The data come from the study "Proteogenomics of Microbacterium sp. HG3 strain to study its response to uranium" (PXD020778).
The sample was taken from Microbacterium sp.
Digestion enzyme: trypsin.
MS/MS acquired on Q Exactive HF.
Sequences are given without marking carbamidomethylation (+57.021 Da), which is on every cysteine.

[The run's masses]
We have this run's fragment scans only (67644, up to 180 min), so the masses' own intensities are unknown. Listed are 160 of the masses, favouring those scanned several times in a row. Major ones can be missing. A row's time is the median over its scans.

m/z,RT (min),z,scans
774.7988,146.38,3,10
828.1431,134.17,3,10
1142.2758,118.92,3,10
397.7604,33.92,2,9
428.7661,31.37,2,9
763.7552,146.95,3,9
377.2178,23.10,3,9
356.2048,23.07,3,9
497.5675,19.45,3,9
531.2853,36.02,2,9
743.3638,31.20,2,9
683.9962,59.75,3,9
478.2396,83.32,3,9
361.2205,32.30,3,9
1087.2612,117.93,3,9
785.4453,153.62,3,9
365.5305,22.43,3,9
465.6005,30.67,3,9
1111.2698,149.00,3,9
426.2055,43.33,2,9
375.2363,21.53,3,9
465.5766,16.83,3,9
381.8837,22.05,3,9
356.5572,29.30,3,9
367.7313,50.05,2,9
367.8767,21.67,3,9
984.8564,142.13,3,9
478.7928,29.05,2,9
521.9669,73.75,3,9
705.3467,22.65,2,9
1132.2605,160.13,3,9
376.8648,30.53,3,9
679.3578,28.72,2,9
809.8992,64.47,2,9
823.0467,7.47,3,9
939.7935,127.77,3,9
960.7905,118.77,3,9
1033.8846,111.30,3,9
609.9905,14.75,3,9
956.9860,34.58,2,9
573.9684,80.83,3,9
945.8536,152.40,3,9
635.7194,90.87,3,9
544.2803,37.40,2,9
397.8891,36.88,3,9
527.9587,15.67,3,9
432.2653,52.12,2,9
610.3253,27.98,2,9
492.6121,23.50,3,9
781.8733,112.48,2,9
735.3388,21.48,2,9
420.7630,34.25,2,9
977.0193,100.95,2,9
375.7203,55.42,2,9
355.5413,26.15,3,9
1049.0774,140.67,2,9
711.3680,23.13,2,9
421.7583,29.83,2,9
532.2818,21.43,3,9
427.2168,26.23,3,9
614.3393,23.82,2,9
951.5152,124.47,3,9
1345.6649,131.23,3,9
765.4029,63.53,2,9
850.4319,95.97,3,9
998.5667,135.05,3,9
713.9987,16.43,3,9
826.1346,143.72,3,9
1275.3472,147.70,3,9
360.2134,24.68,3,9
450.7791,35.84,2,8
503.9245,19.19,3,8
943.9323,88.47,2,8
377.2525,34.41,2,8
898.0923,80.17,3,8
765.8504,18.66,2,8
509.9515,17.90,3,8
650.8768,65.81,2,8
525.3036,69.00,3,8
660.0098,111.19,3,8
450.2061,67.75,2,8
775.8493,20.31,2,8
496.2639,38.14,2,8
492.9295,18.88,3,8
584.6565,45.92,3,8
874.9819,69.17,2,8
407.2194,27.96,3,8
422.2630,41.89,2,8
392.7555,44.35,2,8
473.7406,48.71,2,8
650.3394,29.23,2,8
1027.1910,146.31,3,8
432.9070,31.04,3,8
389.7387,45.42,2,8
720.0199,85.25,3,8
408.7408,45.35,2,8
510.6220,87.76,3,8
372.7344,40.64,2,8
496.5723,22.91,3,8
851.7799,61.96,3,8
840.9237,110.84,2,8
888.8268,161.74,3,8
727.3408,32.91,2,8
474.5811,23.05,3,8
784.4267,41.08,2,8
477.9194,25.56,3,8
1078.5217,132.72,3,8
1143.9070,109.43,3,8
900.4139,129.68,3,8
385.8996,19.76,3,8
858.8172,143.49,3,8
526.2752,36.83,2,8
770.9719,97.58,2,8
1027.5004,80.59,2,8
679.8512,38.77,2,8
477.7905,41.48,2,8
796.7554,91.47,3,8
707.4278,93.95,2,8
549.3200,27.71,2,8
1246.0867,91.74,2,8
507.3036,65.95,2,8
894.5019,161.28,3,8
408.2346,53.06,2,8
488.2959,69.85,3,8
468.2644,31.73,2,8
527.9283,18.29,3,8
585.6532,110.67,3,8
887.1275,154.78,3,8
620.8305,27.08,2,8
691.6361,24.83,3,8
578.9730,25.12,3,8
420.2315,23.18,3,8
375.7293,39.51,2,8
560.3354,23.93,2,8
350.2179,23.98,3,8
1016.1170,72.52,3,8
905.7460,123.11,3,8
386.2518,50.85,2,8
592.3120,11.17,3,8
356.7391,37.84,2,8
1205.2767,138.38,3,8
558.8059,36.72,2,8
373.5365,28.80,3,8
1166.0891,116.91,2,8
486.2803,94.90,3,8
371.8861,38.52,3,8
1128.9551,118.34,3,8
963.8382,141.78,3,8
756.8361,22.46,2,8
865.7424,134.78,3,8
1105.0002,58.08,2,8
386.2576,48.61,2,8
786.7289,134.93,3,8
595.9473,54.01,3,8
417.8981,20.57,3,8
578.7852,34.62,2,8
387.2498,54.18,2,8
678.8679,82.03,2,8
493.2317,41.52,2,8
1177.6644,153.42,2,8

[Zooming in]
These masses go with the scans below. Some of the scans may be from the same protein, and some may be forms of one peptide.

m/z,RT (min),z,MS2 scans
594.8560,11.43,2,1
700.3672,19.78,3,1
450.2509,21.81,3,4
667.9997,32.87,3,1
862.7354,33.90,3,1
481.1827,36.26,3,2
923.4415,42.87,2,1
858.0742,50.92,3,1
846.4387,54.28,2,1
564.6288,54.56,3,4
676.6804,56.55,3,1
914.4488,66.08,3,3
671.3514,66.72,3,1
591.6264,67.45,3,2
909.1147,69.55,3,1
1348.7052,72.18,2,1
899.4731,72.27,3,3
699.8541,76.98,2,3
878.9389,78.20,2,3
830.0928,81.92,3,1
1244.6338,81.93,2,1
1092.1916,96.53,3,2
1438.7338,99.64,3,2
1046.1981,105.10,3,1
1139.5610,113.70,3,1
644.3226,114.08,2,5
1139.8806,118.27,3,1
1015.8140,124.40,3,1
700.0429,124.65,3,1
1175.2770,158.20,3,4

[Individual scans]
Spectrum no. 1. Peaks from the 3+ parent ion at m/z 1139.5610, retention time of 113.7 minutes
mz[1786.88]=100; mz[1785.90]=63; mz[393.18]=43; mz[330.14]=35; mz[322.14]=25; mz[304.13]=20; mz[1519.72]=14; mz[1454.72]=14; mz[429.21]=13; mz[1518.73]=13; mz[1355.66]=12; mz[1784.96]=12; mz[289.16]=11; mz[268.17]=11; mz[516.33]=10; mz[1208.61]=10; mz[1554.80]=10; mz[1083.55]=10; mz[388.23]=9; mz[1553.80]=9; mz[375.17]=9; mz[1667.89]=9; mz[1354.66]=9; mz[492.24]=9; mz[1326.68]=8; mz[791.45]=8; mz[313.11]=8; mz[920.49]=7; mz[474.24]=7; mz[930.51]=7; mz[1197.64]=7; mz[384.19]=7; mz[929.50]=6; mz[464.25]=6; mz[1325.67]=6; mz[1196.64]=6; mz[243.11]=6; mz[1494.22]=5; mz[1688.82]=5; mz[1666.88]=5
Plausible peptides: {"SNQVTGVN[Deamidated]GDGGFGANSWLVEELYEQFKVNR via the M+1 peak": "weak, 45%", "SNQVTGVNGDGGFGANSWLVEELYEQFKVNR via the M+2 peak": "very weak, 35%", "SNQVTGVNGDGGFGAN[Deamidated]SWLVEELYEQFKVNR via the M+1 peak": "very weak, 5%"}
Either deamidation, or the instrument picked a heavier isotope.
Identified fragments (first sequence): {"internal GAN": 243.11, "y2": 289.16, "b3-17": 313.11, "b3": 330.14, "y3": 388.23, "b4": 429.21, "y4": 516.33, "y6": 791.45, "y7": 920.49, "y8": 1083.55, "y9": 1196.64, "y9 isotope": 1197.64, "y10": 1325.67, "y10 isotope": 1326.68, "y11": 1454.72, "y27^2+": 1494.22, "y12": 1553.80, "y12 isotope": 1554.80, "y13": 1666.88, "y13 isotope": 1667.89}

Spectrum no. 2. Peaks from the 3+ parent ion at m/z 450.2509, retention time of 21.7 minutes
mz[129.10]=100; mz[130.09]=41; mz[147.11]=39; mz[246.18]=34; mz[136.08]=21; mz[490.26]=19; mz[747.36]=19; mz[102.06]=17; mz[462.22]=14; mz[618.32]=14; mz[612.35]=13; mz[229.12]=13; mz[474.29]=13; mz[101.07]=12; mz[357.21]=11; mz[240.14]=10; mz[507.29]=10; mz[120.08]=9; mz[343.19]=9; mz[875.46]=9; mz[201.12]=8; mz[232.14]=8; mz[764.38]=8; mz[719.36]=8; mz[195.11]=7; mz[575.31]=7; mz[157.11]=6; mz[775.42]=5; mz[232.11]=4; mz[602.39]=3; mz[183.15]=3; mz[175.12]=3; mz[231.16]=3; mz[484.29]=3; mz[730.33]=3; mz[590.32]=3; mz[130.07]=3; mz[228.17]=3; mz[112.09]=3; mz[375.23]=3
Plausible peptides: {"RWFQEKVEVK": "very strong, 99%"}
Identified fragments: {"imm(Q)": 101.07, "imm(E)": 102.06, "imm(R-17)": 112.09, "imm(F)": 120.08, "y1-18": 129.10, "y1-17": 130.09, "y1": 147.11, "internal VE-28": 201.12, "y2-18": 228.17, "internal VE": 229.12, "y2": 246.18, "b2": 343.19, "y3-18": 357.21, "y3": 375.23, "y4": 474.29, "b3": 490.26, "a4": 590.32, "y5": 602.39, "b4": 618.32, "a5": 719.36, "b5-17": 730.33, "b5": 747.36}

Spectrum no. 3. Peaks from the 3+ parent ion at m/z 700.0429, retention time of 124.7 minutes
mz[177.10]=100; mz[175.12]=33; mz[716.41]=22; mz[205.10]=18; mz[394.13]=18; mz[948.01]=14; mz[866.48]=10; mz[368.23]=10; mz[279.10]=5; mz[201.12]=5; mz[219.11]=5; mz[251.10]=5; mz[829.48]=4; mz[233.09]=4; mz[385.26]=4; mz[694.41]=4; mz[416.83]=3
Plausible peptides: {"GFYDDIFAALRIPYAPIR": "strong, 90%"}
Identified fragments: {"y1": 175.12, "a2": 177.10, "b2": 205.10, "internal FA": 219.11, "internal YD-28": 251.10, "internal YD": 279.10, "y3-17": 368.23, "y3": 385.26, "internal YDD": 394.13, "y12^2+": 694.41, "y6": 716.41, "y7": 829.48}

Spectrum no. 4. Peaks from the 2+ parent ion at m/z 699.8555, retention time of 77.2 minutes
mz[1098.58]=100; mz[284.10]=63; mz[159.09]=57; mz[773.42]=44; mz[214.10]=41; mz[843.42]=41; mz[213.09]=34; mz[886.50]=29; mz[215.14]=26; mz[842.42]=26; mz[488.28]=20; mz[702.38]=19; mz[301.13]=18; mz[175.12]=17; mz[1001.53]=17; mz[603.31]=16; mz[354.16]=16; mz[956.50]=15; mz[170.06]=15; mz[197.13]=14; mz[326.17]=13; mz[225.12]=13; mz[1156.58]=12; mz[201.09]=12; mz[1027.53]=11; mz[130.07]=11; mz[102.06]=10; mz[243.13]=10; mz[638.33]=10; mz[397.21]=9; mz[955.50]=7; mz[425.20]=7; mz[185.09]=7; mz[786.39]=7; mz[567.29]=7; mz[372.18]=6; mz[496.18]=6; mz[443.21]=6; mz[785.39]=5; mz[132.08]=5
Plausible peptides: {"WNPDIAVDLAER": "very strong, 99%"}
Identified fragments: {"imm(E)": 102.06, "imm(W)": 159.09, "y1": 175.12, "internal PD-28": 185.09, "internal AE": 201.09, "internal PD": 213.09, "b2-17": 284.10, "b2": 301.13, "internal PDI": 326.17, "internal PDIA": 397.21, "y4": 488.28, "b4-17": 496.18, "y5": 603.31, "y6": 702.38, "y7": 773.42, "y8": 886.50, "y9": 1001.53, "y10": 1098.58}
Apparently also in the isolation window: EIEALGFAGSTFR (2+, m/z 699.36): b2 243.13, b3 372.18, b4 443.21, y5 567.29, y6 638.33, y7 785.39, y8 842.42, y9 955.50

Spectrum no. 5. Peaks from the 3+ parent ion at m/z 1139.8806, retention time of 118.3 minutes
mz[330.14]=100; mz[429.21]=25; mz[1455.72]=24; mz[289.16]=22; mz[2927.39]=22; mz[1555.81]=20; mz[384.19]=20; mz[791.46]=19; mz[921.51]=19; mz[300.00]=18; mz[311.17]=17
Plausible peptides: {"SNQVTGVN[Deamidated]GDGGFGANSWLVEELYEQFKVNR via the M+2 peak": "weak, 45%", "SNQVTGVNGDGGFGAN[Deamidated]SWLVEELYEQFKVNR via the M+2 peak": "very weak, 10%"}
Identified fragments (first sequence): {"y2": 289.16, "b3": 330.14, "b4": 429.21, "y6": 791.46}

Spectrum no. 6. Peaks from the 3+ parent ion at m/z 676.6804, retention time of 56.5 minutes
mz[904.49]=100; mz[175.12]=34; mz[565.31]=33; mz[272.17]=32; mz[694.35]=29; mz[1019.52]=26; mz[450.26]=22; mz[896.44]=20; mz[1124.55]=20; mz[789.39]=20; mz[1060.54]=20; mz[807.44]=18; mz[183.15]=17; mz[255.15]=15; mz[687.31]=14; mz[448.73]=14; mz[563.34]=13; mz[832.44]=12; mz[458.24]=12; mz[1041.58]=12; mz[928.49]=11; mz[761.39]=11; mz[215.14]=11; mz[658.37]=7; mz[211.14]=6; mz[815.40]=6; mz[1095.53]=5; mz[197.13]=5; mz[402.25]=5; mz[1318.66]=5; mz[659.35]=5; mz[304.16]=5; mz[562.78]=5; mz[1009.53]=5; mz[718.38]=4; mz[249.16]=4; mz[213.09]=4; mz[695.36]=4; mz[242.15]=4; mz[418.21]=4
Plausible peptides: {"VRGHLM[Oxidation]ADIDPLEYVQR": "very strong, 99%"}
Identified fragments: {"y1": 175.12, "internal PL-28": 183.15, "internal PL": 211.14, "internal DP": 213.09, "y3": 402.25, "b8^2+": 448.73, "b4": 450.26, "b10^2+": 562.78, "b5": 563.34, "y4": 565.31, "y5": 694.35, "y6": 807.44, "b8-64": 832.44, "b8": 896.44, "y7": 904.49, "b9": 1009.53, "y8": 1019.52, "b10": 1124.55, "y11": 1318.66}

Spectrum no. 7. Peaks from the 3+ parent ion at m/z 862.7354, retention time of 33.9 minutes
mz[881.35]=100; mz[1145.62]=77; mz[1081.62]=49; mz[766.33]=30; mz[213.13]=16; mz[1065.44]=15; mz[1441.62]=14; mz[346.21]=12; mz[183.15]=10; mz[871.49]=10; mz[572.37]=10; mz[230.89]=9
Plausible peptides: {"RGHNEGDDPSM[Oxidation]TQPLM[Oxidation]TDLIQAK": "strong, 90%"}
Identified fragments: {"y3": 346.21, "y5": 572.37, "b7": 766.33, "y8-64": 871.49, "b8": 881.35, "b10": 1065.44, "y10-64": 1081.62, "y10": 1145.62}

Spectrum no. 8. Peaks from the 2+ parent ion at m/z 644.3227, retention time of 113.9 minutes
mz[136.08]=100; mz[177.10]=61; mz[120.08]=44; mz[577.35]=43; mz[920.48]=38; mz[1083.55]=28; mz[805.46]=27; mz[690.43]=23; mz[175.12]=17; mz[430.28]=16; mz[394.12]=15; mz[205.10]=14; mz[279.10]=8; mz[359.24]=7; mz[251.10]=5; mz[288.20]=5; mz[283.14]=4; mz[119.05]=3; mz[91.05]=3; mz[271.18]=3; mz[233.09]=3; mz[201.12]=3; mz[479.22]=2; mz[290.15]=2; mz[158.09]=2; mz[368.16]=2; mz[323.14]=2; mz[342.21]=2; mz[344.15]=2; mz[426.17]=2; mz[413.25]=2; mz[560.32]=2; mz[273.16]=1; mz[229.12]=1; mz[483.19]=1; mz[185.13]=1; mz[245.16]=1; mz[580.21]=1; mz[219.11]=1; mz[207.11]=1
Plausible peptides: {"GFYDDIFAALR": "very strong, 99%"}
Identified fragments: {"imm(F)": 120.08, "imm(Y)": 136.08, "y1-17": 158.09, "y1": 175.12, "a2": 177.10, "internal AL": 185.13, "internal DI-28": 201.12, "b2": 205.10, "internal FA": 219.11, "internal DI": 229.12, "internal YD-28": 251.10, "y2-17": 271.18, "internal YD": 279.10, "y2": 288.20, "internal FAA": 290.15, "y3-17": 342.21, "internal DDI": 344.15, "y3": 359.24, "b3": 368.16, "internal YDD": 394.12, "y4-17": 413.25, "internal FYD": 426.17, "y4": 430.28, "b4": 483.19, "y5-17": 560.32, "y5": 577.35, "b5-18": 580.21, "y6": 690.43, "y7": 805.46, "y8": 920.48, "y9": 1083.55}

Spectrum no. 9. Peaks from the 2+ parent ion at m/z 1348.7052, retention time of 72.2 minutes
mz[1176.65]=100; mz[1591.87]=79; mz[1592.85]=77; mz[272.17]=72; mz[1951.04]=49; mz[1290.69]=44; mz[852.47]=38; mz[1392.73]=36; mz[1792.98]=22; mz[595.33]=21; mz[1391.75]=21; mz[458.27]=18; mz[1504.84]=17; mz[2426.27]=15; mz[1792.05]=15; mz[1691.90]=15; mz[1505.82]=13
Plausible peptides: {"LTAADFQGTTVSLTNPGGIGTVHSVPR": "strong, 90%"}
Identified fragments: {"y2": 272.17, "y4": 458.27, "y5": 595.33, "y8": 852.47, "y12": 1176.65, "y13": 1290.69, "y14": 1391.75, "y15": 1504.84, "y16": 1591.87}

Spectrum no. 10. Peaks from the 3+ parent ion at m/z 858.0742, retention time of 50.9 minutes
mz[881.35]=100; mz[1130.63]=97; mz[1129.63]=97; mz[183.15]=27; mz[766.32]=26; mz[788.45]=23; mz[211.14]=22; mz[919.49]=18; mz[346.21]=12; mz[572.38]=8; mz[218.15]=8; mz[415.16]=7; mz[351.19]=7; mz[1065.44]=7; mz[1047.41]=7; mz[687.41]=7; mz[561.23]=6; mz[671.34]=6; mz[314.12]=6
Plausible peptides: {"RGHNEGDDPSM[Oxidation]TQPLMTDLIQAK via the M+2 peak": "very strong, 98%"}
Identified fragments: {"internal PL-28": 183.15, "internal PL": 211.14, "y2": 218.15, "y3": 346.21, "b3": 351.19, "internal PSM[Oxidation]TQ": 561.23, "y5": 572.38, "internal PLMTDL": 671.34, "y6": 687.41, "b7": 766.32, "y7": 788.45, "b8": 881.35, "y8": 919.49, "b10-18": 1047.41, "b10": 1065.44, "y10": 1129.63, "y10 isotope": 1130.63}

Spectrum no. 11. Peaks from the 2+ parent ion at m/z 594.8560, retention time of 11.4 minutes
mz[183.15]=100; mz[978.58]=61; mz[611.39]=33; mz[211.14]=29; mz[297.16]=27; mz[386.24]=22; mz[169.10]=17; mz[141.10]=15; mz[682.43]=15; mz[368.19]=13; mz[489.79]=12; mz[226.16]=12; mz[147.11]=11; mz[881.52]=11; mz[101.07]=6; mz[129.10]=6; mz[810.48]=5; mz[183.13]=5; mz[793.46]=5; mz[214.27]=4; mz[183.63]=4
Plausible peptides: {"PIPAQAPKPAAK": "very strong, 99%"}
Identified fragments: {"imm(Q)": 101.07, "y1-18": 129.10, "internal PA-28": 141.10, "y1": 147.11, "internal PA": 169.10, "a2": 183.15, "b2": 211.14, "internal PK": 226.16, "internal PAQ": 297.16, "internal PAQA": 368.19, "y4": 386.24, "y10^2+": 489.79, "y6": 611.39, "y7": 682.43, "y8-17": 793.46, "y8": 810.48, "y9": 881.52, "y10": 978.58}

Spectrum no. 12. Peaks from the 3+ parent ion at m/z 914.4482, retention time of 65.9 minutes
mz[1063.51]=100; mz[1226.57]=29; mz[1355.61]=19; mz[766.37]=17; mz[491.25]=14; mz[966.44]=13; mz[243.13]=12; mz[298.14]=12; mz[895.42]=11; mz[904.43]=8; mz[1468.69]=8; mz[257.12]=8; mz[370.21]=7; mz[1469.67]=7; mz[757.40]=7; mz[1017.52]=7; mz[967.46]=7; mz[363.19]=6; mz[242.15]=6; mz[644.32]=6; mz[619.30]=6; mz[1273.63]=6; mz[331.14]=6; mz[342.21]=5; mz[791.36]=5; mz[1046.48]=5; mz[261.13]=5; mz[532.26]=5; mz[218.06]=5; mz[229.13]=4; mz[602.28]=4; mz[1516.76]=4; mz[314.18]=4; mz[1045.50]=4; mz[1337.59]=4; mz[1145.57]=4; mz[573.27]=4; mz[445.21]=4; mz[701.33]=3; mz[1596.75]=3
Plausible peptides: {"LM[Oxidation]KGQGCIIGAGALEYPAEFQGASEK": "very strong, 99%"}
Identified fragments: {"internal GC": 218.06, "internal IGA": 242.15, "internal LE": 243.13, "internal QGA": 257.12, "b2": 261.13, "internal PAE": 298.14, "internal GCI": 331.14, "y3": 363.19, "internal PAEF": 445.21, "y5": 491.25, "y10^2+": 532.26, "y6-17": 602.28, "y6": 619.30, "y7": 766.37, "b7": 791.36, "y8": 895.42, "b8": 904.43, "y9": 966.44, "b9": 1017.52, "y10-18": 1045.50, "y10-17": 1046.48, "y10": 1063.51, "b11": 1145.57, "y11": 1226.57, "b13": 1273.63, "y12-18": 1337.59, "y12": 1355.61, "y13": 1468.69, "y15": 1596.75}

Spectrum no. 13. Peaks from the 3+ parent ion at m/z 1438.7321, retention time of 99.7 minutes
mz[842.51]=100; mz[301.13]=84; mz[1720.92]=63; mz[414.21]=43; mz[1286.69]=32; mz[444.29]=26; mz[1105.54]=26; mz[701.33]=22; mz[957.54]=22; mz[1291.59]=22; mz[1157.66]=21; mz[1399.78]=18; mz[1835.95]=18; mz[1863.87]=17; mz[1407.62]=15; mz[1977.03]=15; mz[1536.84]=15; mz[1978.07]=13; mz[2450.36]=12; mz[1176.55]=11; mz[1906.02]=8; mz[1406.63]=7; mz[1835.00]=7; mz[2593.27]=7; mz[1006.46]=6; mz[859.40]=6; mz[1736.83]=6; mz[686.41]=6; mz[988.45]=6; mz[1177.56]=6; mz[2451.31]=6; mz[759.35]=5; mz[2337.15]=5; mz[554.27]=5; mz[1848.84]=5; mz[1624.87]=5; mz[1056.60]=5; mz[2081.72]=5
Plausible peptides: {"YHLGTEGTFVADDKSELPVYLAANPSHLETVDGVLEGIVR via the M+2 peak": "weak, 55%", "YHLGTEGTFVADDKSELPVYLAAN[Deamidated]PSHLETVDGVLEGIVR via the M+1 peak": "very weak, 20%", "YHLGTEGTFVADDQSELPVYLAANPSHLETVDGVLEGIVR via the M+2 peak": "very weak, 20%"}
Identified fragments (first sequence): {"b2": 301.13, "b3": 414.21, "y4": 444.29, "b5-18": 554.27, "y6": 686.41, "b6": 701.33, "b14-17^2+": 759.35, "y8": 842.51, "b8": 859.40, "y9": 957.54, "b9-18": 988.45, "b9": 1006.46, "y10": 1056.60, "b10": 1105.54, "y11": 1157.66, "b11": 1176.55, "y12": 1286.69, "b12": 1291.59, "y13": 1399.78, "b13": 1406.63, "y14": 1536.84, "y16": 1720.92, "y17": 1835.00, "b17": 1863.87, "y18": 1906.02, "y19": 1977.03}

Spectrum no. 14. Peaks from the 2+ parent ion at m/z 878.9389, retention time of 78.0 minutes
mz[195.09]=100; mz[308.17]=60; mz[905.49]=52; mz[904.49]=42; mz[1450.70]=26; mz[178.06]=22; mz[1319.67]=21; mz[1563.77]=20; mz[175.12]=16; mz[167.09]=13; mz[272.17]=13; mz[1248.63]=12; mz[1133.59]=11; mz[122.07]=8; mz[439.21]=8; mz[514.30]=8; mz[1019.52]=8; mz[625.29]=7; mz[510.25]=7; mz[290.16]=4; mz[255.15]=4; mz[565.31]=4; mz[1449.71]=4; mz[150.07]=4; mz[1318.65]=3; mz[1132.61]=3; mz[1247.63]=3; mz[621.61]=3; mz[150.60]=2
Compared with scan 6, the neutral mass is about 271.16 Da lighter. Recurring here: scan 6's y1, y4, y7, y8 and y11. Moved by the same mass: scan 6's b8 to 625.29 (b6 here).
Plausible peptides: {"GHLMADIDPLEYVQR": "very strong, 99%"}
Identified fragments: {"a2": 167.09, "y1": 175.12, "b2": 195.09, "b3-18": 290.16, "b3": 308.17, "b4": 439.21, "b5": 510.25, "y4": 565.31, "b6": 625.29, "y7": 904.49, "y8": 1019.52, "y9": 1132.61, "y10": 1247.63, "y11": 1318.65, "y12": 1449.71}

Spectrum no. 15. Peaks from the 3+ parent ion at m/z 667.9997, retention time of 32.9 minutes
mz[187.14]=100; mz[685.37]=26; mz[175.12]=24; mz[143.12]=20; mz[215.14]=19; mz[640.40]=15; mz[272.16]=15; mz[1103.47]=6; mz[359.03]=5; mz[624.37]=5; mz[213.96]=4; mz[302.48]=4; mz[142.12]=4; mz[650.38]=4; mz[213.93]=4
Plausible peptides: {"TLGIEYM[Oxidation]HIQDPEQRR": "strong, 90%"}
Identified fragments: {"y1": 175.12, "a2": 187.14, "b2": 215.14, "b3": 272.16, "y5": 685.37}

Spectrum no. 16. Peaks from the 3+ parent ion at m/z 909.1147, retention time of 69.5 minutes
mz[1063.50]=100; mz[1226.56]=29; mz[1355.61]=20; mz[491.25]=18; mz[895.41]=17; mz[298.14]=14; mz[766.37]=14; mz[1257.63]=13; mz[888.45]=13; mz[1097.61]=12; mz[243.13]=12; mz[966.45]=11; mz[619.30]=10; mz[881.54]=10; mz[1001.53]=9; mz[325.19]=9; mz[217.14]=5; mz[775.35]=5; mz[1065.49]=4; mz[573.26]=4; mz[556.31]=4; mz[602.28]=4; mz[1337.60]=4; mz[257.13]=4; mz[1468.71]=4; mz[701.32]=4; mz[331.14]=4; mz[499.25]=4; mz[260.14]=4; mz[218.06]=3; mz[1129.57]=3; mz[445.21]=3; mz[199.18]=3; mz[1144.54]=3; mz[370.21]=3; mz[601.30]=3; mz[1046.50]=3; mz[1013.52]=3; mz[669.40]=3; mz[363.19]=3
Against scan 12, the neutral mass is about 16.00 Da lighter. Recurring here: scan 12's y5, y6, y7, y8, y9, y10, y11 and y12. Moved by the same mass: scan 12's b7 to 775.35, b8 to 888.45, b9 to 1001.53, b11 to 1129.57, b13 to 1257.63.
Plausible peptides: {"LMKGQGCIIGAGALEYPAEFQGASEK": "very strong, 99%"}
Identified fragments: {"a2": 217.14, "internal GC": 218.06, "internal LE": 243.13, "internal QGA": 257.13, "internal MK": 260.14, "internal PAE": 298.14, "internal GCI": 331.14, "y3": 363.19, "internal PAEF": 445.21, "y5": 491.25, "internal PAEFQ": 573.26, "y6-17": 602.28, "y6": 619.30, "y7": 766.37, "b7": 775.35, "b8": 888.45, "y8": 895.41, "y9": 966.45, "b9": 1001.53, "y10": 1063.50, "b11": 1129.57, "y11": 1226.56, "b13": 1257.63, "y12-18": 1337.60, "y12": 1355.61}

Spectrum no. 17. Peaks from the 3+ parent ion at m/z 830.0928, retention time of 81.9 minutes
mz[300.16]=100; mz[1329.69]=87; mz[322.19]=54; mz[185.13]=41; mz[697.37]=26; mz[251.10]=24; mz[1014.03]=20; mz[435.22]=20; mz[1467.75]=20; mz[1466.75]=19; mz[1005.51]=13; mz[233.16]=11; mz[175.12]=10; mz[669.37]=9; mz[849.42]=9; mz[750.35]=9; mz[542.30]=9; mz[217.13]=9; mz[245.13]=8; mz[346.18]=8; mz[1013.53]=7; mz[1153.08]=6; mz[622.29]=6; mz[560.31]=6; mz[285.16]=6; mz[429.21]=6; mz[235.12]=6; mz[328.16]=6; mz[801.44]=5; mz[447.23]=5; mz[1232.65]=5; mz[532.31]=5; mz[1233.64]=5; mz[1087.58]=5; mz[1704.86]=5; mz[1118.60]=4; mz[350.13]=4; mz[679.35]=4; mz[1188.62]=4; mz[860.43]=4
Plausible peptides: {"IADYPFTTLHPNLGVVQQGDFR": "very strong, 99%"}
Identified fragments: {"y1": 175.12, "b2": 185.13, "internal PF-28": 217.13, "internal HP": 235.12, "internal PF": 245.13, "internal NLG": 285.16, "b3": 300.16, "y2": 322.19, "internal PFT-18": 328.16, "internal PFT": 346.18, "internal ADY": 350.13, "internal PFTT": 447.23, "y5": 622.29, "internal PFTTLH": 697.37, "y6": 750.35, "y7": 849.42, "y9": 1005.51, "y18^2+": 1013.53, "y10": 1118.60, "y12": 1329.69, "y13": 1466.75, "y13 isotope": 1467.75}

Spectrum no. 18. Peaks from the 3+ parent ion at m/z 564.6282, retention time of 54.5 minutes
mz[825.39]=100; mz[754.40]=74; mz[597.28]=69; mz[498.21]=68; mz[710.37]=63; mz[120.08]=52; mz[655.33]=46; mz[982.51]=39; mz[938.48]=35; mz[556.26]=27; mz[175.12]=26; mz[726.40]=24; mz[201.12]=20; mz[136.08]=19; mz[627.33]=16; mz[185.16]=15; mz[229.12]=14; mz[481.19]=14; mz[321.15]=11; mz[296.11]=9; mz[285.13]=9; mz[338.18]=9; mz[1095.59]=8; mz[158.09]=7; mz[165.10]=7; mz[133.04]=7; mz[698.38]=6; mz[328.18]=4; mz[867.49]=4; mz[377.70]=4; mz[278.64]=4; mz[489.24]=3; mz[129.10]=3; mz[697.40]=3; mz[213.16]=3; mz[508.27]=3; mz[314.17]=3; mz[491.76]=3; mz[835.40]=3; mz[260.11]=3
Plausible peptides: {"FHRDVVIDLVCYR": "very strong, 99%"}
Identified fragments: {"imm(F)": 120.08, "imm(C(cam))": 133.04, "imm(Y)": 136.08, "y1-17": 158.09, "y1": 175.12, "internal VI-28": 185.16, "internal ID-28": 201.12, "internal VI": 213.16, "internal ID": 229.12, "internal VC": 260.11, "b4^2+": 278.64, "b2": 285.13, "internal DVV": 314.17, "y2-17": 321.15, "y2": 338.18, "b6^2+": 377.70, "y3-17": 481.19, "b8^2+": 491.76, "y3": 498.21, "internal HRDV": 508.27, "b4": 556.26, "y4": 597.28, "a5": 627.33, "b5": 655.33, "y5": 710.37, "a6": 726.40, "b6": 754.40, "y6": 825.39, "b7": 867.49, "y7": 938.48, "b8": 982.51, "b9": 1095.59}

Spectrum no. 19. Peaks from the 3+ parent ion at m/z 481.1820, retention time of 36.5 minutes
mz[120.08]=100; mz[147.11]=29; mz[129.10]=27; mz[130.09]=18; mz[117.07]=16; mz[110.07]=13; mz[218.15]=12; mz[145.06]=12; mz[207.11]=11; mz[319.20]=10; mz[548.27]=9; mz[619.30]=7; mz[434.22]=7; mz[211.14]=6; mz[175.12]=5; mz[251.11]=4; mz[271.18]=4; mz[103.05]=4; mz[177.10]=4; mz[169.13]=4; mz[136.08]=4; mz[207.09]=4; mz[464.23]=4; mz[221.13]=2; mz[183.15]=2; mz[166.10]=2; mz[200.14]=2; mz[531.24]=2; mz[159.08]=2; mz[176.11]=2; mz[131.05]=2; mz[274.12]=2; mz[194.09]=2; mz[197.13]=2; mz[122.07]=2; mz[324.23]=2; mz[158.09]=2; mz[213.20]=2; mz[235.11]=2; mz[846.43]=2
Plausible peptides: unknown

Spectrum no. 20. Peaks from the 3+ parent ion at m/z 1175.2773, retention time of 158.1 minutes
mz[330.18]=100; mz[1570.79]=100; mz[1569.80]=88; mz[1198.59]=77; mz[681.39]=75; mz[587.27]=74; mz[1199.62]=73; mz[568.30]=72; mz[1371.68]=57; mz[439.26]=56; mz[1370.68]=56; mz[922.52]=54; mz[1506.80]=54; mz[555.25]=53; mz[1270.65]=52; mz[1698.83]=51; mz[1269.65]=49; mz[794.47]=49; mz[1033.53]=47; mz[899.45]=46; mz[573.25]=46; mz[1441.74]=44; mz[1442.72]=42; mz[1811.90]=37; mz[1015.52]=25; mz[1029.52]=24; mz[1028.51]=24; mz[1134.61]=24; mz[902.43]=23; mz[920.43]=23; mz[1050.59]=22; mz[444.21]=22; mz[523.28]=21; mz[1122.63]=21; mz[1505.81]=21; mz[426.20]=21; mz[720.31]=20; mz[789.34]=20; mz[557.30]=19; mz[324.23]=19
Plausible peptides: {"FSLEGGESLIPLLDEILQGAATAGLEGAAIGM[Oxidation]AHR": "strong, 90%"}
Identified fragments: {"internal LIP": 324.23, "b3-18": 330.18, "internal PLLD": 439.26, "y5-64": 523.28, "internal PLLDE": 568.30, "y5": 587.27, "internal PLLDEI": 681.39, "b7": 720.31, "b8-18": 789.34, "y9": 899.45, "b9-18": 902.43, "b9": 920.43, "b10-18": 1015.52, "y10": 1028.51, "y10 isotope": 1029.52, "b10": 1033.53, "y12-64": 1134.61, "y12": 1198.59, "y13": 1269.65, "y13 isotope": 1270.65, "y14": 1370.68, "y14 isotope": 1371.68, "y15": 1441.74, "y17": 1569.80}

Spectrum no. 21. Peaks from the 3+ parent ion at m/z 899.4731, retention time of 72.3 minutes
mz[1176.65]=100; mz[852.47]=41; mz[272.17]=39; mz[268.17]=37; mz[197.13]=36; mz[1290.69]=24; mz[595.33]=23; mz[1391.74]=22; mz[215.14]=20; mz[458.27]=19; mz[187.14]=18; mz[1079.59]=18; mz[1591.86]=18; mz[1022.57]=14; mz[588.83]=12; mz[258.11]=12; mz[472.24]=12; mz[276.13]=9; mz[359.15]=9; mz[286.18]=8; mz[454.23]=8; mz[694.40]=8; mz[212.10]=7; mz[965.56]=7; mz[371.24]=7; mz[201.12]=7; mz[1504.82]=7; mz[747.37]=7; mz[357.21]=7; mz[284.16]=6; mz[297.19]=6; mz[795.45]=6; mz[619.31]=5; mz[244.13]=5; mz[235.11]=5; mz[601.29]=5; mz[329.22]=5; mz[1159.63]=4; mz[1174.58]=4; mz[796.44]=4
Same neutral mass as scan 9, in a different charge state and at about the same time. The peaks in common include that scan's y4, y5, y8, y12, y13, y14, y15 and y16.
Plausible peptides: {"LTAADFQGTTVSLTNPGGIGTVHSVPR": "very strong, 99%"}
Identified fragments: {"a2": 187.14, "b2-18": 197.13, "internal TV": 201.12, "internal NP": 212.10, "b2": 215.14, "internal TAA": 244.13, "internal AAD": 258.11, "b3-18": 268.17, "y2": 272.17, "internal FQ": 276.13, "internal SVP": 284.16, "b3": 286.18, "a4": 329.22, "b4": 357.21, "internal TAAD": 359.15, "y3": 371.24, "b5-18": 454.23, "y4": 458.27, "b5": 472.24, "y12^2+": 588.83, "y5": 595.33, "b6-18": 601.29, "b6": 619.31, "y6": 694.40, "b7": 747.37, "y7": 795.45, "y8": 852.47, "y9": 965.56, "y10": 1022.57, "y11": 1079.59, "y12-17": 1159.63, "b12-18": 1174.58, "y12": 1176.65, "y13": 1290.69, "y14": 1391.74, "y15": 1504.82, "y16": 1591.86}

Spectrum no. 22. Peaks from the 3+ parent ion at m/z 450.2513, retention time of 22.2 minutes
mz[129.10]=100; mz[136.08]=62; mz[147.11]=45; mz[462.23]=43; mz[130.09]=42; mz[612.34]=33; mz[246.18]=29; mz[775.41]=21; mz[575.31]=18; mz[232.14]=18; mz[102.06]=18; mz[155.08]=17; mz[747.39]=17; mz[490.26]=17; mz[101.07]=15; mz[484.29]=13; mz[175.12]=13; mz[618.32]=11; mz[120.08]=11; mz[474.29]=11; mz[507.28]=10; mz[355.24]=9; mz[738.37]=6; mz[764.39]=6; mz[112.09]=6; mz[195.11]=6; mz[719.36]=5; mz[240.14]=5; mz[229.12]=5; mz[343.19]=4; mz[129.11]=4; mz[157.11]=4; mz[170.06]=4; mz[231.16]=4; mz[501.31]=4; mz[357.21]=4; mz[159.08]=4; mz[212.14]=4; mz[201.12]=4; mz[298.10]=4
Same precursor as scan 2. Shared peaks include that scan's b2, b3, b4, y1, y2 and y4.
Plausible peptides: {"RWFQEKVEVK": "very strong, 99%"}
Identified fragments: {"imm(Q)": 101.07, "imm(E)": 102.06, "imm(R-17)": 112.09, "imm(F)": 120.08, "y1-18": 129.10, "a1": 129.11, "y1-17": 130.09, "y1": 147.11, "y2": 246.18, "b2": 343.19, "y3-18": 357.21, "y4": 474.29, "b3": 490.26, "b4": 618.32}
Apparently also in the isolation window: RVVEQYITEGR (3+, m/z 450.58): y1 175.12, y2 232.14, b3 355.24, y4 462.23, b4 484.29, y5 575.31, b5 612.34, b6 775.41

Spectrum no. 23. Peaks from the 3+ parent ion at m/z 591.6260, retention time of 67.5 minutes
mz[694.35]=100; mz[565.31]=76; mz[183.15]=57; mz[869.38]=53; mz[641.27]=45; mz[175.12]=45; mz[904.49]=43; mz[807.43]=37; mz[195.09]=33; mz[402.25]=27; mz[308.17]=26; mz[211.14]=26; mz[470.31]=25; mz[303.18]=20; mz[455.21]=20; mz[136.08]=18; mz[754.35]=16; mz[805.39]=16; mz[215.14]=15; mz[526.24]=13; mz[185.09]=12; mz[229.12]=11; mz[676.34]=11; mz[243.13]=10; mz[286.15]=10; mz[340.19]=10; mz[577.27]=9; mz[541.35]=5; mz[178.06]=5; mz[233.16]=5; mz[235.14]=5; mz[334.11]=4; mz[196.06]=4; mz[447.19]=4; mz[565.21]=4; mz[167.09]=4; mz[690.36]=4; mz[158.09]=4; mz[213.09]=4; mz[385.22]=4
Against scan 14, the neutral mass is about 15.99 Da heavier. Shared peaks include scan 14's b2, b3, y1, y4 and y7. Shifted by that mass: scan 14's b4 to 455.21, b5 to 526.24, b6 to 641.27.
Plausible peptides: {"GHLM[Oxidation]ADIDPLEYVQR": "very strong, 99%"}
Identified fragments: {"imm(Y)": 136.08, "y1-17": 158.09, "a2": 167.09, "y1": 175.12, "internal PL-28": 183.15, "internal DP-28": 185.09, "b2": 195.09, "internal PL": 211.14, "internal DP": 213.09, "internal LE-28": 215.14, "internal DI": 229.12, "internal LE": 243.13, "y2-17": 286.15, "y2": 303.18, "b3": 308.17, "internal M[Oxidation]AD": 334.11, "internal PLE": 340.19, "y3-17": 385.22, "y3": 402.25, "internal LM[Oxidation]AD": 447.19, "b4": 455.21, "b5": 526.24, "y4": 565.31, "b6-64": 577.27, "b6": 641.27, "y5-18": 676.34, "b7-64": 690.36, "y5": 694.35, "b7": 754.35, "b8-64": 805.39, "y6": 807.43, "b8": 869.38, "y7": 904.49}

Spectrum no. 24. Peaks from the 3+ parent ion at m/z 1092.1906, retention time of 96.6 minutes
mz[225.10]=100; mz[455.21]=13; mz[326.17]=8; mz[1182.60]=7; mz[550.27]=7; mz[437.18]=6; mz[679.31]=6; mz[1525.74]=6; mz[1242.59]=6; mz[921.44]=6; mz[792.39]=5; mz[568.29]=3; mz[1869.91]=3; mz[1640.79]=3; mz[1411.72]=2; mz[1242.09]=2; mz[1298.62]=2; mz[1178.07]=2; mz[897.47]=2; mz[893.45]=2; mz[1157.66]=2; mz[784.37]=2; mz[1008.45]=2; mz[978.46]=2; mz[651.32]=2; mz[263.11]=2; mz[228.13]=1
Plausible peptides: {"SHPDLEIESHGLTFWDLDREFVTGGFGGR": "strong, 90%"}
Identified fragments: {"b2": 225.10, "internal PDL": 326.17, "b4": 437.18, "internal PDLE": 455.21, "b5": 550.27, "internal PDLEI": 568.29, "y7": 651.32, "b6": 679.31, "b7": 792.39, "y9": 897.47, "b8": 921.44, "b9": 1008.45, "y11": 1182.60, "y22^2+": 1242.09, "y22^2+ isotope": 1242.59, "y23^2+": 1298.62, "y14": 1525.74}

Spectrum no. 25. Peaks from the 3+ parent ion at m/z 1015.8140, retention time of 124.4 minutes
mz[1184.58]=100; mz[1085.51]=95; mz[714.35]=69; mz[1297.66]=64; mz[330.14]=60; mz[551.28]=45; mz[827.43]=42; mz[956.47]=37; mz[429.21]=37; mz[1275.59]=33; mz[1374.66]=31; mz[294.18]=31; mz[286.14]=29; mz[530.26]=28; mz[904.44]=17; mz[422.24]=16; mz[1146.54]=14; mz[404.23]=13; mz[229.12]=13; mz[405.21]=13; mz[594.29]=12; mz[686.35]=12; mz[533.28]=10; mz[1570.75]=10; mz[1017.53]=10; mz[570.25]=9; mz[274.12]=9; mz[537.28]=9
Plausible peptides: {"SNQVTGVNGDGGFGANSWLVEELYEQFK": "very strong, 99%"}
Identified fragments: {"internal VE": 229.12, "internal SW": 274.12, "y2": 294.18, "b3": 330.14, "y3-18": 404.23, "y3-17": 405.21, "y3": 422.24, "b4": 429.21, "b5": 530.26, "y4-18": 533.28, "y4": 551.28, "b6-17": 570.25, "b7": 686.35, "y5": 714.35, "y6": 827.43, "y7": 956.47, "y8": 1085.51, "y9": 1184.58, "y10": 1297.66}

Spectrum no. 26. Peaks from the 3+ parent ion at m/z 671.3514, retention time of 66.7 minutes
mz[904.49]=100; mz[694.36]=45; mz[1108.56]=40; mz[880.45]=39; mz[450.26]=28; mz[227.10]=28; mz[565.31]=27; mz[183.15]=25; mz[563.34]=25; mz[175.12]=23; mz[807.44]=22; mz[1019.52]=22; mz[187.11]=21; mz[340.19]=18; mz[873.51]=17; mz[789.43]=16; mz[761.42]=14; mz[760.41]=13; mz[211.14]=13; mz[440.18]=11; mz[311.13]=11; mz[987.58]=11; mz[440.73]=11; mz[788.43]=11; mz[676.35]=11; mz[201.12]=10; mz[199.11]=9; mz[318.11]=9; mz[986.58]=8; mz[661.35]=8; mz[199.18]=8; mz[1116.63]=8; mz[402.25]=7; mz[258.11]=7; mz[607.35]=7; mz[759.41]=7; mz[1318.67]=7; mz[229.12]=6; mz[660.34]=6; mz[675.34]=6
Relative to scan 6, the neutral mass is about 15.99 Da lighter. Recurring here: scan 6's y1, y3, y4, y5, y6, y7, y8 and y11. Shifted by that mass, divided by the ion's charge: scan 6's b8 to 880.45, b8^2+ to 440.73, b10 to 1108.56.
Plausible peptides: {"VRGHLMADIDPLEYVQR": "very strong, 99%"}
Identified fragments: {"y1": 175.12, "internal PL-28": 183.15, "internal DI-28": 201.12, "internal PL": 211.14, "internal DI": 229.12, "internal MAD": 318.11, "internal PLE": 340.19, "y3": 402.25, "b8^2+": 440.73, "b4": 450.26, "b5": 563.34, "y4": 565.31, "y5-18": 676.35, "y5": 694.36, "y6-18": 789.43, "y6": 807.44, "b8": 880.45, "y7": 904.49, "y8": 1019.52, "b10": 1108.56, "y11": 1318.67}

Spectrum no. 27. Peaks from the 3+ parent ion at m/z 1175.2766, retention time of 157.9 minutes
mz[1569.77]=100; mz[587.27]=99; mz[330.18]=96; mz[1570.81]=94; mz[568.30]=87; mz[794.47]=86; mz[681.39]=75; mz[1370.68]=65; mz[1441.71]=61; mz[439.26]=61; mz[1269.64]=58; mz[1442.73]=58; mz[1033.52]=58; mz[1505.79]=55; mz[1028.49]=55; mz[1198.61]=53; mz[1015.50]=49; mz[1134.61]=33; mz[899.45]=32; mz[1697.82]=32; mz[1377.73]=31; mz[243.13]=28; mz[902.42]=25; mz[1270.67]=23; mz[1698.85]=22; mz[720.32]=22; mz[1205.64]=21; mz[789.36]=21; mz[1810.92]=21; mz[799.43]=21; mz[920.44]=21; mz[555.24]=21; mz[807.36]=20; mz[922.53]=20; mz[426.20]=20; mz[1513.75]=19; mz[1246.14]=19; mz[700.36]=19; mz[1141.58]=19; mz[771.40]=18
The same precursor as scan 20 and at about the same time. The peaks in common include that scan's y5, y9, y10, y12, y13, y14, y15 and y17.
Plausible peptides: {"FSLEGGESLIPLLDEILQGAATAGLEGAAIGM[Oxidation]AHR": "very strong, 99%"}
Identified fragments: {"internal LE": 243.13, "b3-18": 330.18, "internal PLLD": 439.26, "y5": 587.27, "y6": 700.36, "b7": 720.32, "y7": 771.40, "b8": 807.36, "y9": 899.45, "b9-18": 902.42, "b9": 920.44, "b10-18": 1015.50, "y10": 1028.49, "b10": 1033.52, "y12-64": 1134.61, "y11": 1141.58, "y12": 1198.61, "y13-64": 1205.64, "y25^2+": 1246.14, "y13": 1269.64, "y14": 1370.68, "y15-64": 1377.73, "y15": 1441.71, "y17": 1569.77, "y18": 1697.82, "y19": 1810.92}

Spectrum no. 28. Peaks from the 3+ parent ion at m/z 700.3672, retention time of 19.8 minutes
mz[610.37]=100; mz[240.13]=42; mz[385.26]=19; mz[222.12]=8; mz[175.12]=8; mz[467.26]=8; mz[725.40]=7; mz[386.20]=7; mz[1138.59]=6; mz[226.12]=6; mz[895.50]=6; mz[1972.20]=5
Plausible peptides: {"EKQVAYNKENGIDPQPLR": "strong, 90%"}
Identified fragments: {"y1": 175.12, "internal PQ": 226.12, "b2-18": 240.13, "y3": 385.26, "b3": 386.20, "b4-18": 467.26, "y5": 610.37, "y6": 725.40, "y8": 895.50, "y10": 1138.59}

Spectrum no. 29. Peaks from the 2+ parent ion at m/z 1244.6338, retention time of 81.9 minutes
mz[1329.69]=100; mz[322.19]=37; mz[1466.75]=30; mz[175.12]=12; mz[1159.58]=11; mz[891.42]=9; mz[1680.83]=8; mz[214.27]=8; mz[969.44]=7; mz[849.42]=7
The same neutral mass as scan 17, in a different charge state and at about the same time. Shared peaks include that scan's y1, y2, y7, y12 and y13.
Plausible peptides: {"IADYPFTTLHPNLGVVQQGDFR": "weak, 60%"}
Identified fragments: {"y1": 175.12, "y2": 322.19, "y7": 849.42, "b8-18": 891.42, "b10": 1159.58, "y12": 1329.69, "y13": 1466.75}

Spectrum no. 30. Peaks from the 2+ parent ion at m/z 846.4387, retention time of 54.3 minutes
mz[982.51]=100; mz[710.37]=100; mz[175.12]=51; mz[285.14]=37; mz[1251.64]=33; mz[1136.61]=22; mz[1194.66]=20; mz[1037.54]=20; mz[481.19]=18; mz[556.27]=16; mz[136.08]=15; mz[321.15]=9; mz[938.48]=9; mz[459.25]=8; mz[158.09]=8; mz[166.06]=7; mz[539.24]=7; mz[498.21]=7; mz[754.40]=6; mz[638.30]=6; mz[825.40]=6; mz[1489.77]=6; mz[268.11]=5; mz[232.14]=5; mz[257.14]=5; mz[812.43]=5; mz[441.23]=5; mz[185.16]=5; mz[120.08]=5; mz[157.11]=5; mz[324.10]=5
Same neutral mass as scan 18, in a different charge state and at about the same time. Shared peaks include that scan's b4, b6, b8, y1, y3, y5, y6 and y7.
Plausible peptides: {"FHRDVVIDLVCYR": "very strong, 99%"}
Identified fragments: {"imm(F)": 120.08, "imm(Y)": 136.08, "y1-18": 157.11, "y1-17": 158.09, "y1": 175.12, "a2": 257.14, "b2": 285.14, "y2-17": 321.15, "internal CY": 324.10, "b3": 441.23, "y3-17": 481.19, "y3": 498.21, "b4-17": 539.24, "b4": 556.27, "b5-17": 638.30, "y5": 710.37, "b6": 754.40, "y6": 825.40, "y7": 938.48, "b8": 982.51, "y8": 1037.54, "y9": 1136.61, "b10": 1194.66, "y10": 1251.64}

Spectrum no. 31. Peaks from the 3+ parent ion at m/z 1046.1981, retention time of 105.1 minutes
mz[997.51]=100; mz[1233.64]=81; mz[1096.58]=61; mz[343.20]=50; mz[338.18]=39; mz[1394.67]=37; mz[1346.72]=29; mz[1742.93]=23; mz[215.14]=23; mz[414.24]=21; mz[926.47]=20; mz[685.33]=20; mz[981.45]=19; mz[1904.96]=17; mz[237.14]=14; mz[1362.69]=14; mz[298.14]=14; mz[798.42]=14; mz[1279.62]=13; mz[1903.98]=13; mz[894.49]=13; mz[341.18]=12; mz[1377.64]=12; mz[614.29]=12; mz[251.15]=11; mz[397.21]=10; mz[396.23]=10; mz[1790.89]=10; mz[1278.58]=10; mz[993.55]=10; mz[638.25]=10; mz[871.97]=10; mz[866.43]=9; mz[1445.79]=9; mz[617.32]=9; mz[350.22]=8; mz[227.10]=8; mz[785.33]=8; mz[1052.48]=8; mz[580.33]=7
Plausible peptides: {"TIQAPVFHVNGDDPEAVIHVAQLAFEYR": "very strong, 99%"}
Identified fragments: {"b2": 215.14, "internal PE": 227.10, "internal HV": 237.14, "internal IH": 251.15, "internal PEA": 298.14, "y2": 338.18, "b3": 343.20, "internal VIH": 350.22, "b4-18": 396.23, "b4-17": 397.21, "b4": 414.24, "internal PVFHV": 580.33, "y4": 614.29, "y10^2+": 617.32, "y5": 685.33, "y6": 798.42, "y15^2+": 871.97, "b8": 894.49, "y7": 926.47, "b9": 993.55, "y8": 997.51, "y9": 1096.58, "y10": 1233.64, "y11": 1346.72, "b13-17": 1377.64, "b13": 1394.67, "y12": 1445.79, "y15": 1742.93, "b17": 1790.89}

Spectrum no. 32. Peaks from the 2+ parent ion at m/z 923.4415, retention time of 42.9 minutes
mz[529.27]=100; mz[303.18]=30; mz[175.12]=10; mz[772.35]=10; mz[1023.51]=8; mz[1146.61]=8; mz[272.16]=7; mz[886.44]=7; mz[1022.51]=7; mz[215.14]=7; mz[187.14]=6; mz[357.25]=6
Relative to scan 15, the neutral mass is about 156.11 Da lighter. Recurring here: scan 15's b2, b3 and y1. Shifted by that mass: scan 15's y5 to 529.27 (y4 here).
Plausible peptides: {"TLGIEYM[Oxidation]HIQDPEQR": "very strong, 99%"}
Identified fragments: {"y1": 175.12, "a2": 187.14, "b2": 215.14, "b3": 272.16, "y2": 303.18, "y4": 529.27, "y6": 772.35, "y8": 1022.51, "y8 isotope": 1023.51}

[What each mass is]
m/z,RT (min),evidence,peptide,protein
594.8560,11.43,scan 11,PIPAQAPKPAAK,Multifunctional oxoglutarate decarboxylase/oxoglutarate dehydrogenase thiamine pyrophosphate-binding subunit/dihydrolipoyllysine-residue succinyltransferase subunit (A0ACD4B2P6)
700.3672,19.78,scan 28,EKQVAYNKENGIDPQPLR,-
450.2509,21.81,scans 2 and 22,RWFQEKVEVK,Multifunctional oxoglutarate decarboxylase/oxoglutarate dehydrogenase thiamine pyrophosphate-binding subunit/dihydrolipoyllysine-residue succinyltransferase subunit (A0ACD4B2P6)
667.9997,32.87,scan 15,TLGIEYM[Oxidation]HIQDPEQRR,Multifunctional oxoglutarate decarboxylase/oxoglutarate dehydrogenase thiamine pyrophosphate-binding subunit/dihydrolipoyllysine-residue succinyltransferase subunit (A0ACD4B2P6)
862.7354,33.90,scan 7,RGHNEGDDPSM[Oxidation]TQPLM[Oxidation]TDLIQAK,Multifunctional oxoglutarate decarboxylase/oxoglutarate dehydrogenase thiamine pyrophosphate-binding subunit/dihydrolipoyllysine-residue succinyltransferase subunit (A0ACD4B2P6)
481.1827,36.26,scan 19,unlabelled,-
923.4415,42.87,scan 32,TLGIEYM[Oxidation]HIQDPEQR,Multifunctional oxoglutarate decarboxylase/oxoglutarate dehydrogenase thiamine pyrophosphate-binding subunit/dihydrolipoyllysine-residue succinyltransferase subunit (A0ACD4B2P6)
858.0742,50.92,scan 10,RGHNEGDDPSM[Oxidation]TQPLMTDLIQAK via the M+2 peak,Multifunctional oxoglutarate decarboxylase/oxoglutarate dehydrogenase thiamine pyrophosphate-binding subunit/dihydrolipoyllysine-residue succinyltransferase subunit (A0ACD4B2P6)
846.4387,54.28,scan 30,FHRDVVIDLVCYR,Multifunctional oxoglutarate decarboxylase/oxoglutarate dehydrogenase thiamine pyrophosphate-binding subunit/dihydrolipoyllysine-residue succinyltransferase subunit (A0ACD4B2P6)
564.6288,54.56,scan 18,FHRDVVIDLVCYR,Multifunctional oxoglutarate decarboxylase/oxoglutarate dehydrogenase thiamine pyrophosphate-binding subunit/dihydrolipoyllysine-residue succinyltransferase subunit (A0ACD4B2P6)
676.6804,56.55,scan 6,VRGHLM[Oxidation]ADIDPLEYVQR,Multifunctional oxoglutarate decarboxylase/oxoglutarate dehydrogenase thiamine pyrophosphate-binding subunit/dihydrolipoyllysine-residue succinyltransferase subunit (A0ACD4B2P6)
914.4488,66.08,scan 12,LM[Oxidation]KGQGCIIGAGALEYPAEFQGASEK,Multifunctional oxoglutarate decarboxylase/oxoglutarate dehydrogenase thiamine pyrophosphate-binding subunit/dihydrolipoyllysine-residue succinyltransferase subunit (A0ACD4B2P6)
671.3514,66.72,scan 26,VRGHLMADIDPLEYVQR,Multifunctional oxoglutarate decarboxylase/oxoglutarate dehydrogenase thiamine pyrophosphate-binding subunit/dihydrolipoyllysine-residue succinyltransferase subunit (A0ACD4B2P6)
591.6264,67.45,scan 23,GHLM[Oxidation]ADIDPLEYVQR,Multifunctional oxoglutarate decarboxylase/oxoglutarate dehydrogenase thiamine pyrophosphate-binding subunit/dihydrolipoyllysine-residue succinyltransferase subunit (A0ACD4B2P6)
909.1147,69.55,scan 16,LMKGQGCIIGAGALEYPAEFQGASEK,Multifunctional oxoglutarate decarboxylase/oxoglutarate dehydrogenase thiamine pyrophosphate-binding subunit/dihydrolipoyllysine-residue succinyltransferase subunit (A0ACD4B2P6)
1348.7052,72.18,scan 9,LTAADFQGTTVSLTNPGGIGTVHSVPR,Multifunctional oxoglutarate decarboxylase/oxoglutarate dehydrogenase thiamine pyrophosphate-binding subunit/dihydrolipoyllysine-residue succinyltransferase subunit (A0ACD4B2P6)
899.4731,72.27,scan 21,LTAADFQGTTVSLTNPGGIGTVHSVPR,Multifunctional oxoglutarate decarboxylase/oxoglutarate dehydrogenase thiamine pyrophosphate-binding subunit/dihydrolipoyllysine-residue succinyltransferase subunit (A0ACD4B2P6)
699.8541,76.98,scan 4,WNPDIAVDLAER,Multifunctional oxoglutarate decarboxylase/oxoglutarate dehydrogenase thiamine pyrophosphate-binding subunit/dihydrolipoyllysine-residue succinyltransferase subunit (A0ACD4B2P6)
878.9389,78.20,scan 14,GHLMADIDPLEYVQR,Multifunctional oxoglutarate decarboxylase/oxoglutarate dehydrogenase thiamine pyrophosphate-binding subunit/dihydrolipoyllysine-residue succinyltransferase subunit (A0ACD4B2P6)
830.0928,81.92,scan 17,IADYPFTTLHPNLGVVQQGDFR,-
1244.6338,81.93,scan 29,IADYPFTTLHPNLGVVQQGDFR (uncertain),-
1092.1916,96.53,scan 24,SHPDLEIESHGLTFWDLDREFVTGGFGGR,Multifunctional oxoglutarate decarboxylase/oxoglutarate dehydrogenase thiamine pyrophosphate-binding subunit/dihydrolipoyllysine-residue succinyltransferase subunit (A0ACD4B2P6)
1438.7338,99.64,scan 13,YHLGTEGTFVADDKSELPVYLAANPSHLETVDGVLEGIVR via the M+2 peak (uncertain),"Multifunctional oxoglutarate decarboxylase/oxoglutarate dehydrogenase thiamine pyrophosphate-binding subunit/dihydrolipoyllysine-residue succinyltransferase subunit (A0ACD4B2P6), if the peptide is right"
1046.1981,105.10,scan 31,TIQAPVFHVNGDDPEAVIHVAQLAFEYR,Multifunctional oxoglutarate decarboxylase/oxoglutarate dehydrogenase thiamine pyrophosphate-binding subunit/dihydrolipoyllysine-residue succinyltransferase subunit (A0ACD4B2P6)
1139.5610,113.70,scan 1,SNQVTGVN[Deamidated]GDGGFGANSWLVEELYEQFKVNR via the M+1 peak (uncertain),Multifunctional oxoglutarate decarboxylase/oxoglutarate dehydrogenase thiamine pyrophosphate-binding subunit/dihydrolipoyllysine-residue succinyltransferase subunit (A0ACD4B2P6)
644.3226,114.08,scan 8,GFYDDIFAALR,Multifunctional oxoglutarate decarboxylase/oxoglutarate dehydrogenase thiamine pyrophosphate-binding subunit/dihydrolipoyllysine-residue succinyltransferase subunit (A0ACD4B2P6)
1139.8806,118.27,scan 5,SNQVTGVN[Deamidated]GDGGFGANSWLVEELYEQFKVNR via the M+2 peak (only a guess),"Multifunctional oxoglutarate decarboxylase/oxoglutarate dehydrogenase thiamine pyrophosphate-binding subunit/dihydrolipoyllysine-residue succinyltransferase subunit (A0ACD4B2P6), if the peptide is right"
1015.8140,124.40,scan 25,SNQVTGVNGDGGFGANSWLVEELYEQFK,Multifunctional oxoglutarate decarboxylase/oxoglutarate dehydrogenase thiamine pyrophosphate-binding subunit/dihydrolipoyllysine-residue succinyltransferase subunit (A0ACD4B2P6)
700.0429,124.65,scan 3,GFYDDIFAALRIPYAPIR,Multifunctional oxoglutarate decarboxylase/oxoglutarate dehydrogenase thiamine pyrophosphate-binding subunit/dihydrolipoyllysine-residue succinyltransferase subunit (A0ACD4B2P6)
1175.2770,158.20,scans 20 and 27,FSLEGGESLIPLLDEILQGAATAGLEGAAIGM[Oxidation]AHR,Multifunctional oxoglutarate decarboxylase/oxoglutarate dehydrogenase thiamine pyrophosphate-binding subunit/dihydrolipoyllysine-residue succinyltransferase subunit (A0ACD4B2P6)

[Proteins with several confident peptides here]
- Scans 1, 2, 3, 4, 6, 7, 8, 9, 10, 11, 12, 14, 15, 16, 18, 20, 21, 22, 23, 24, 25, 26, 27, 30, 31 and 32: 18 peptides of Multifunctional oxoglutarate decarboxylase/oxoglutarate dehydrogenase thiamine pyrophosphate-binding subunit/dihydrolipoyllysine-residue succinyltransferase subunit (NMQ05_11185, A0ACD4B2P6, Microbacterium maritypicum). These scans cover residues 2-32, 93-104, 260-312, 355-384, 400-445, 464-488, 524-558, 712-739, 742-754 and 756-778 of its 1228 residues. Scans 5 and 13 may belong here too.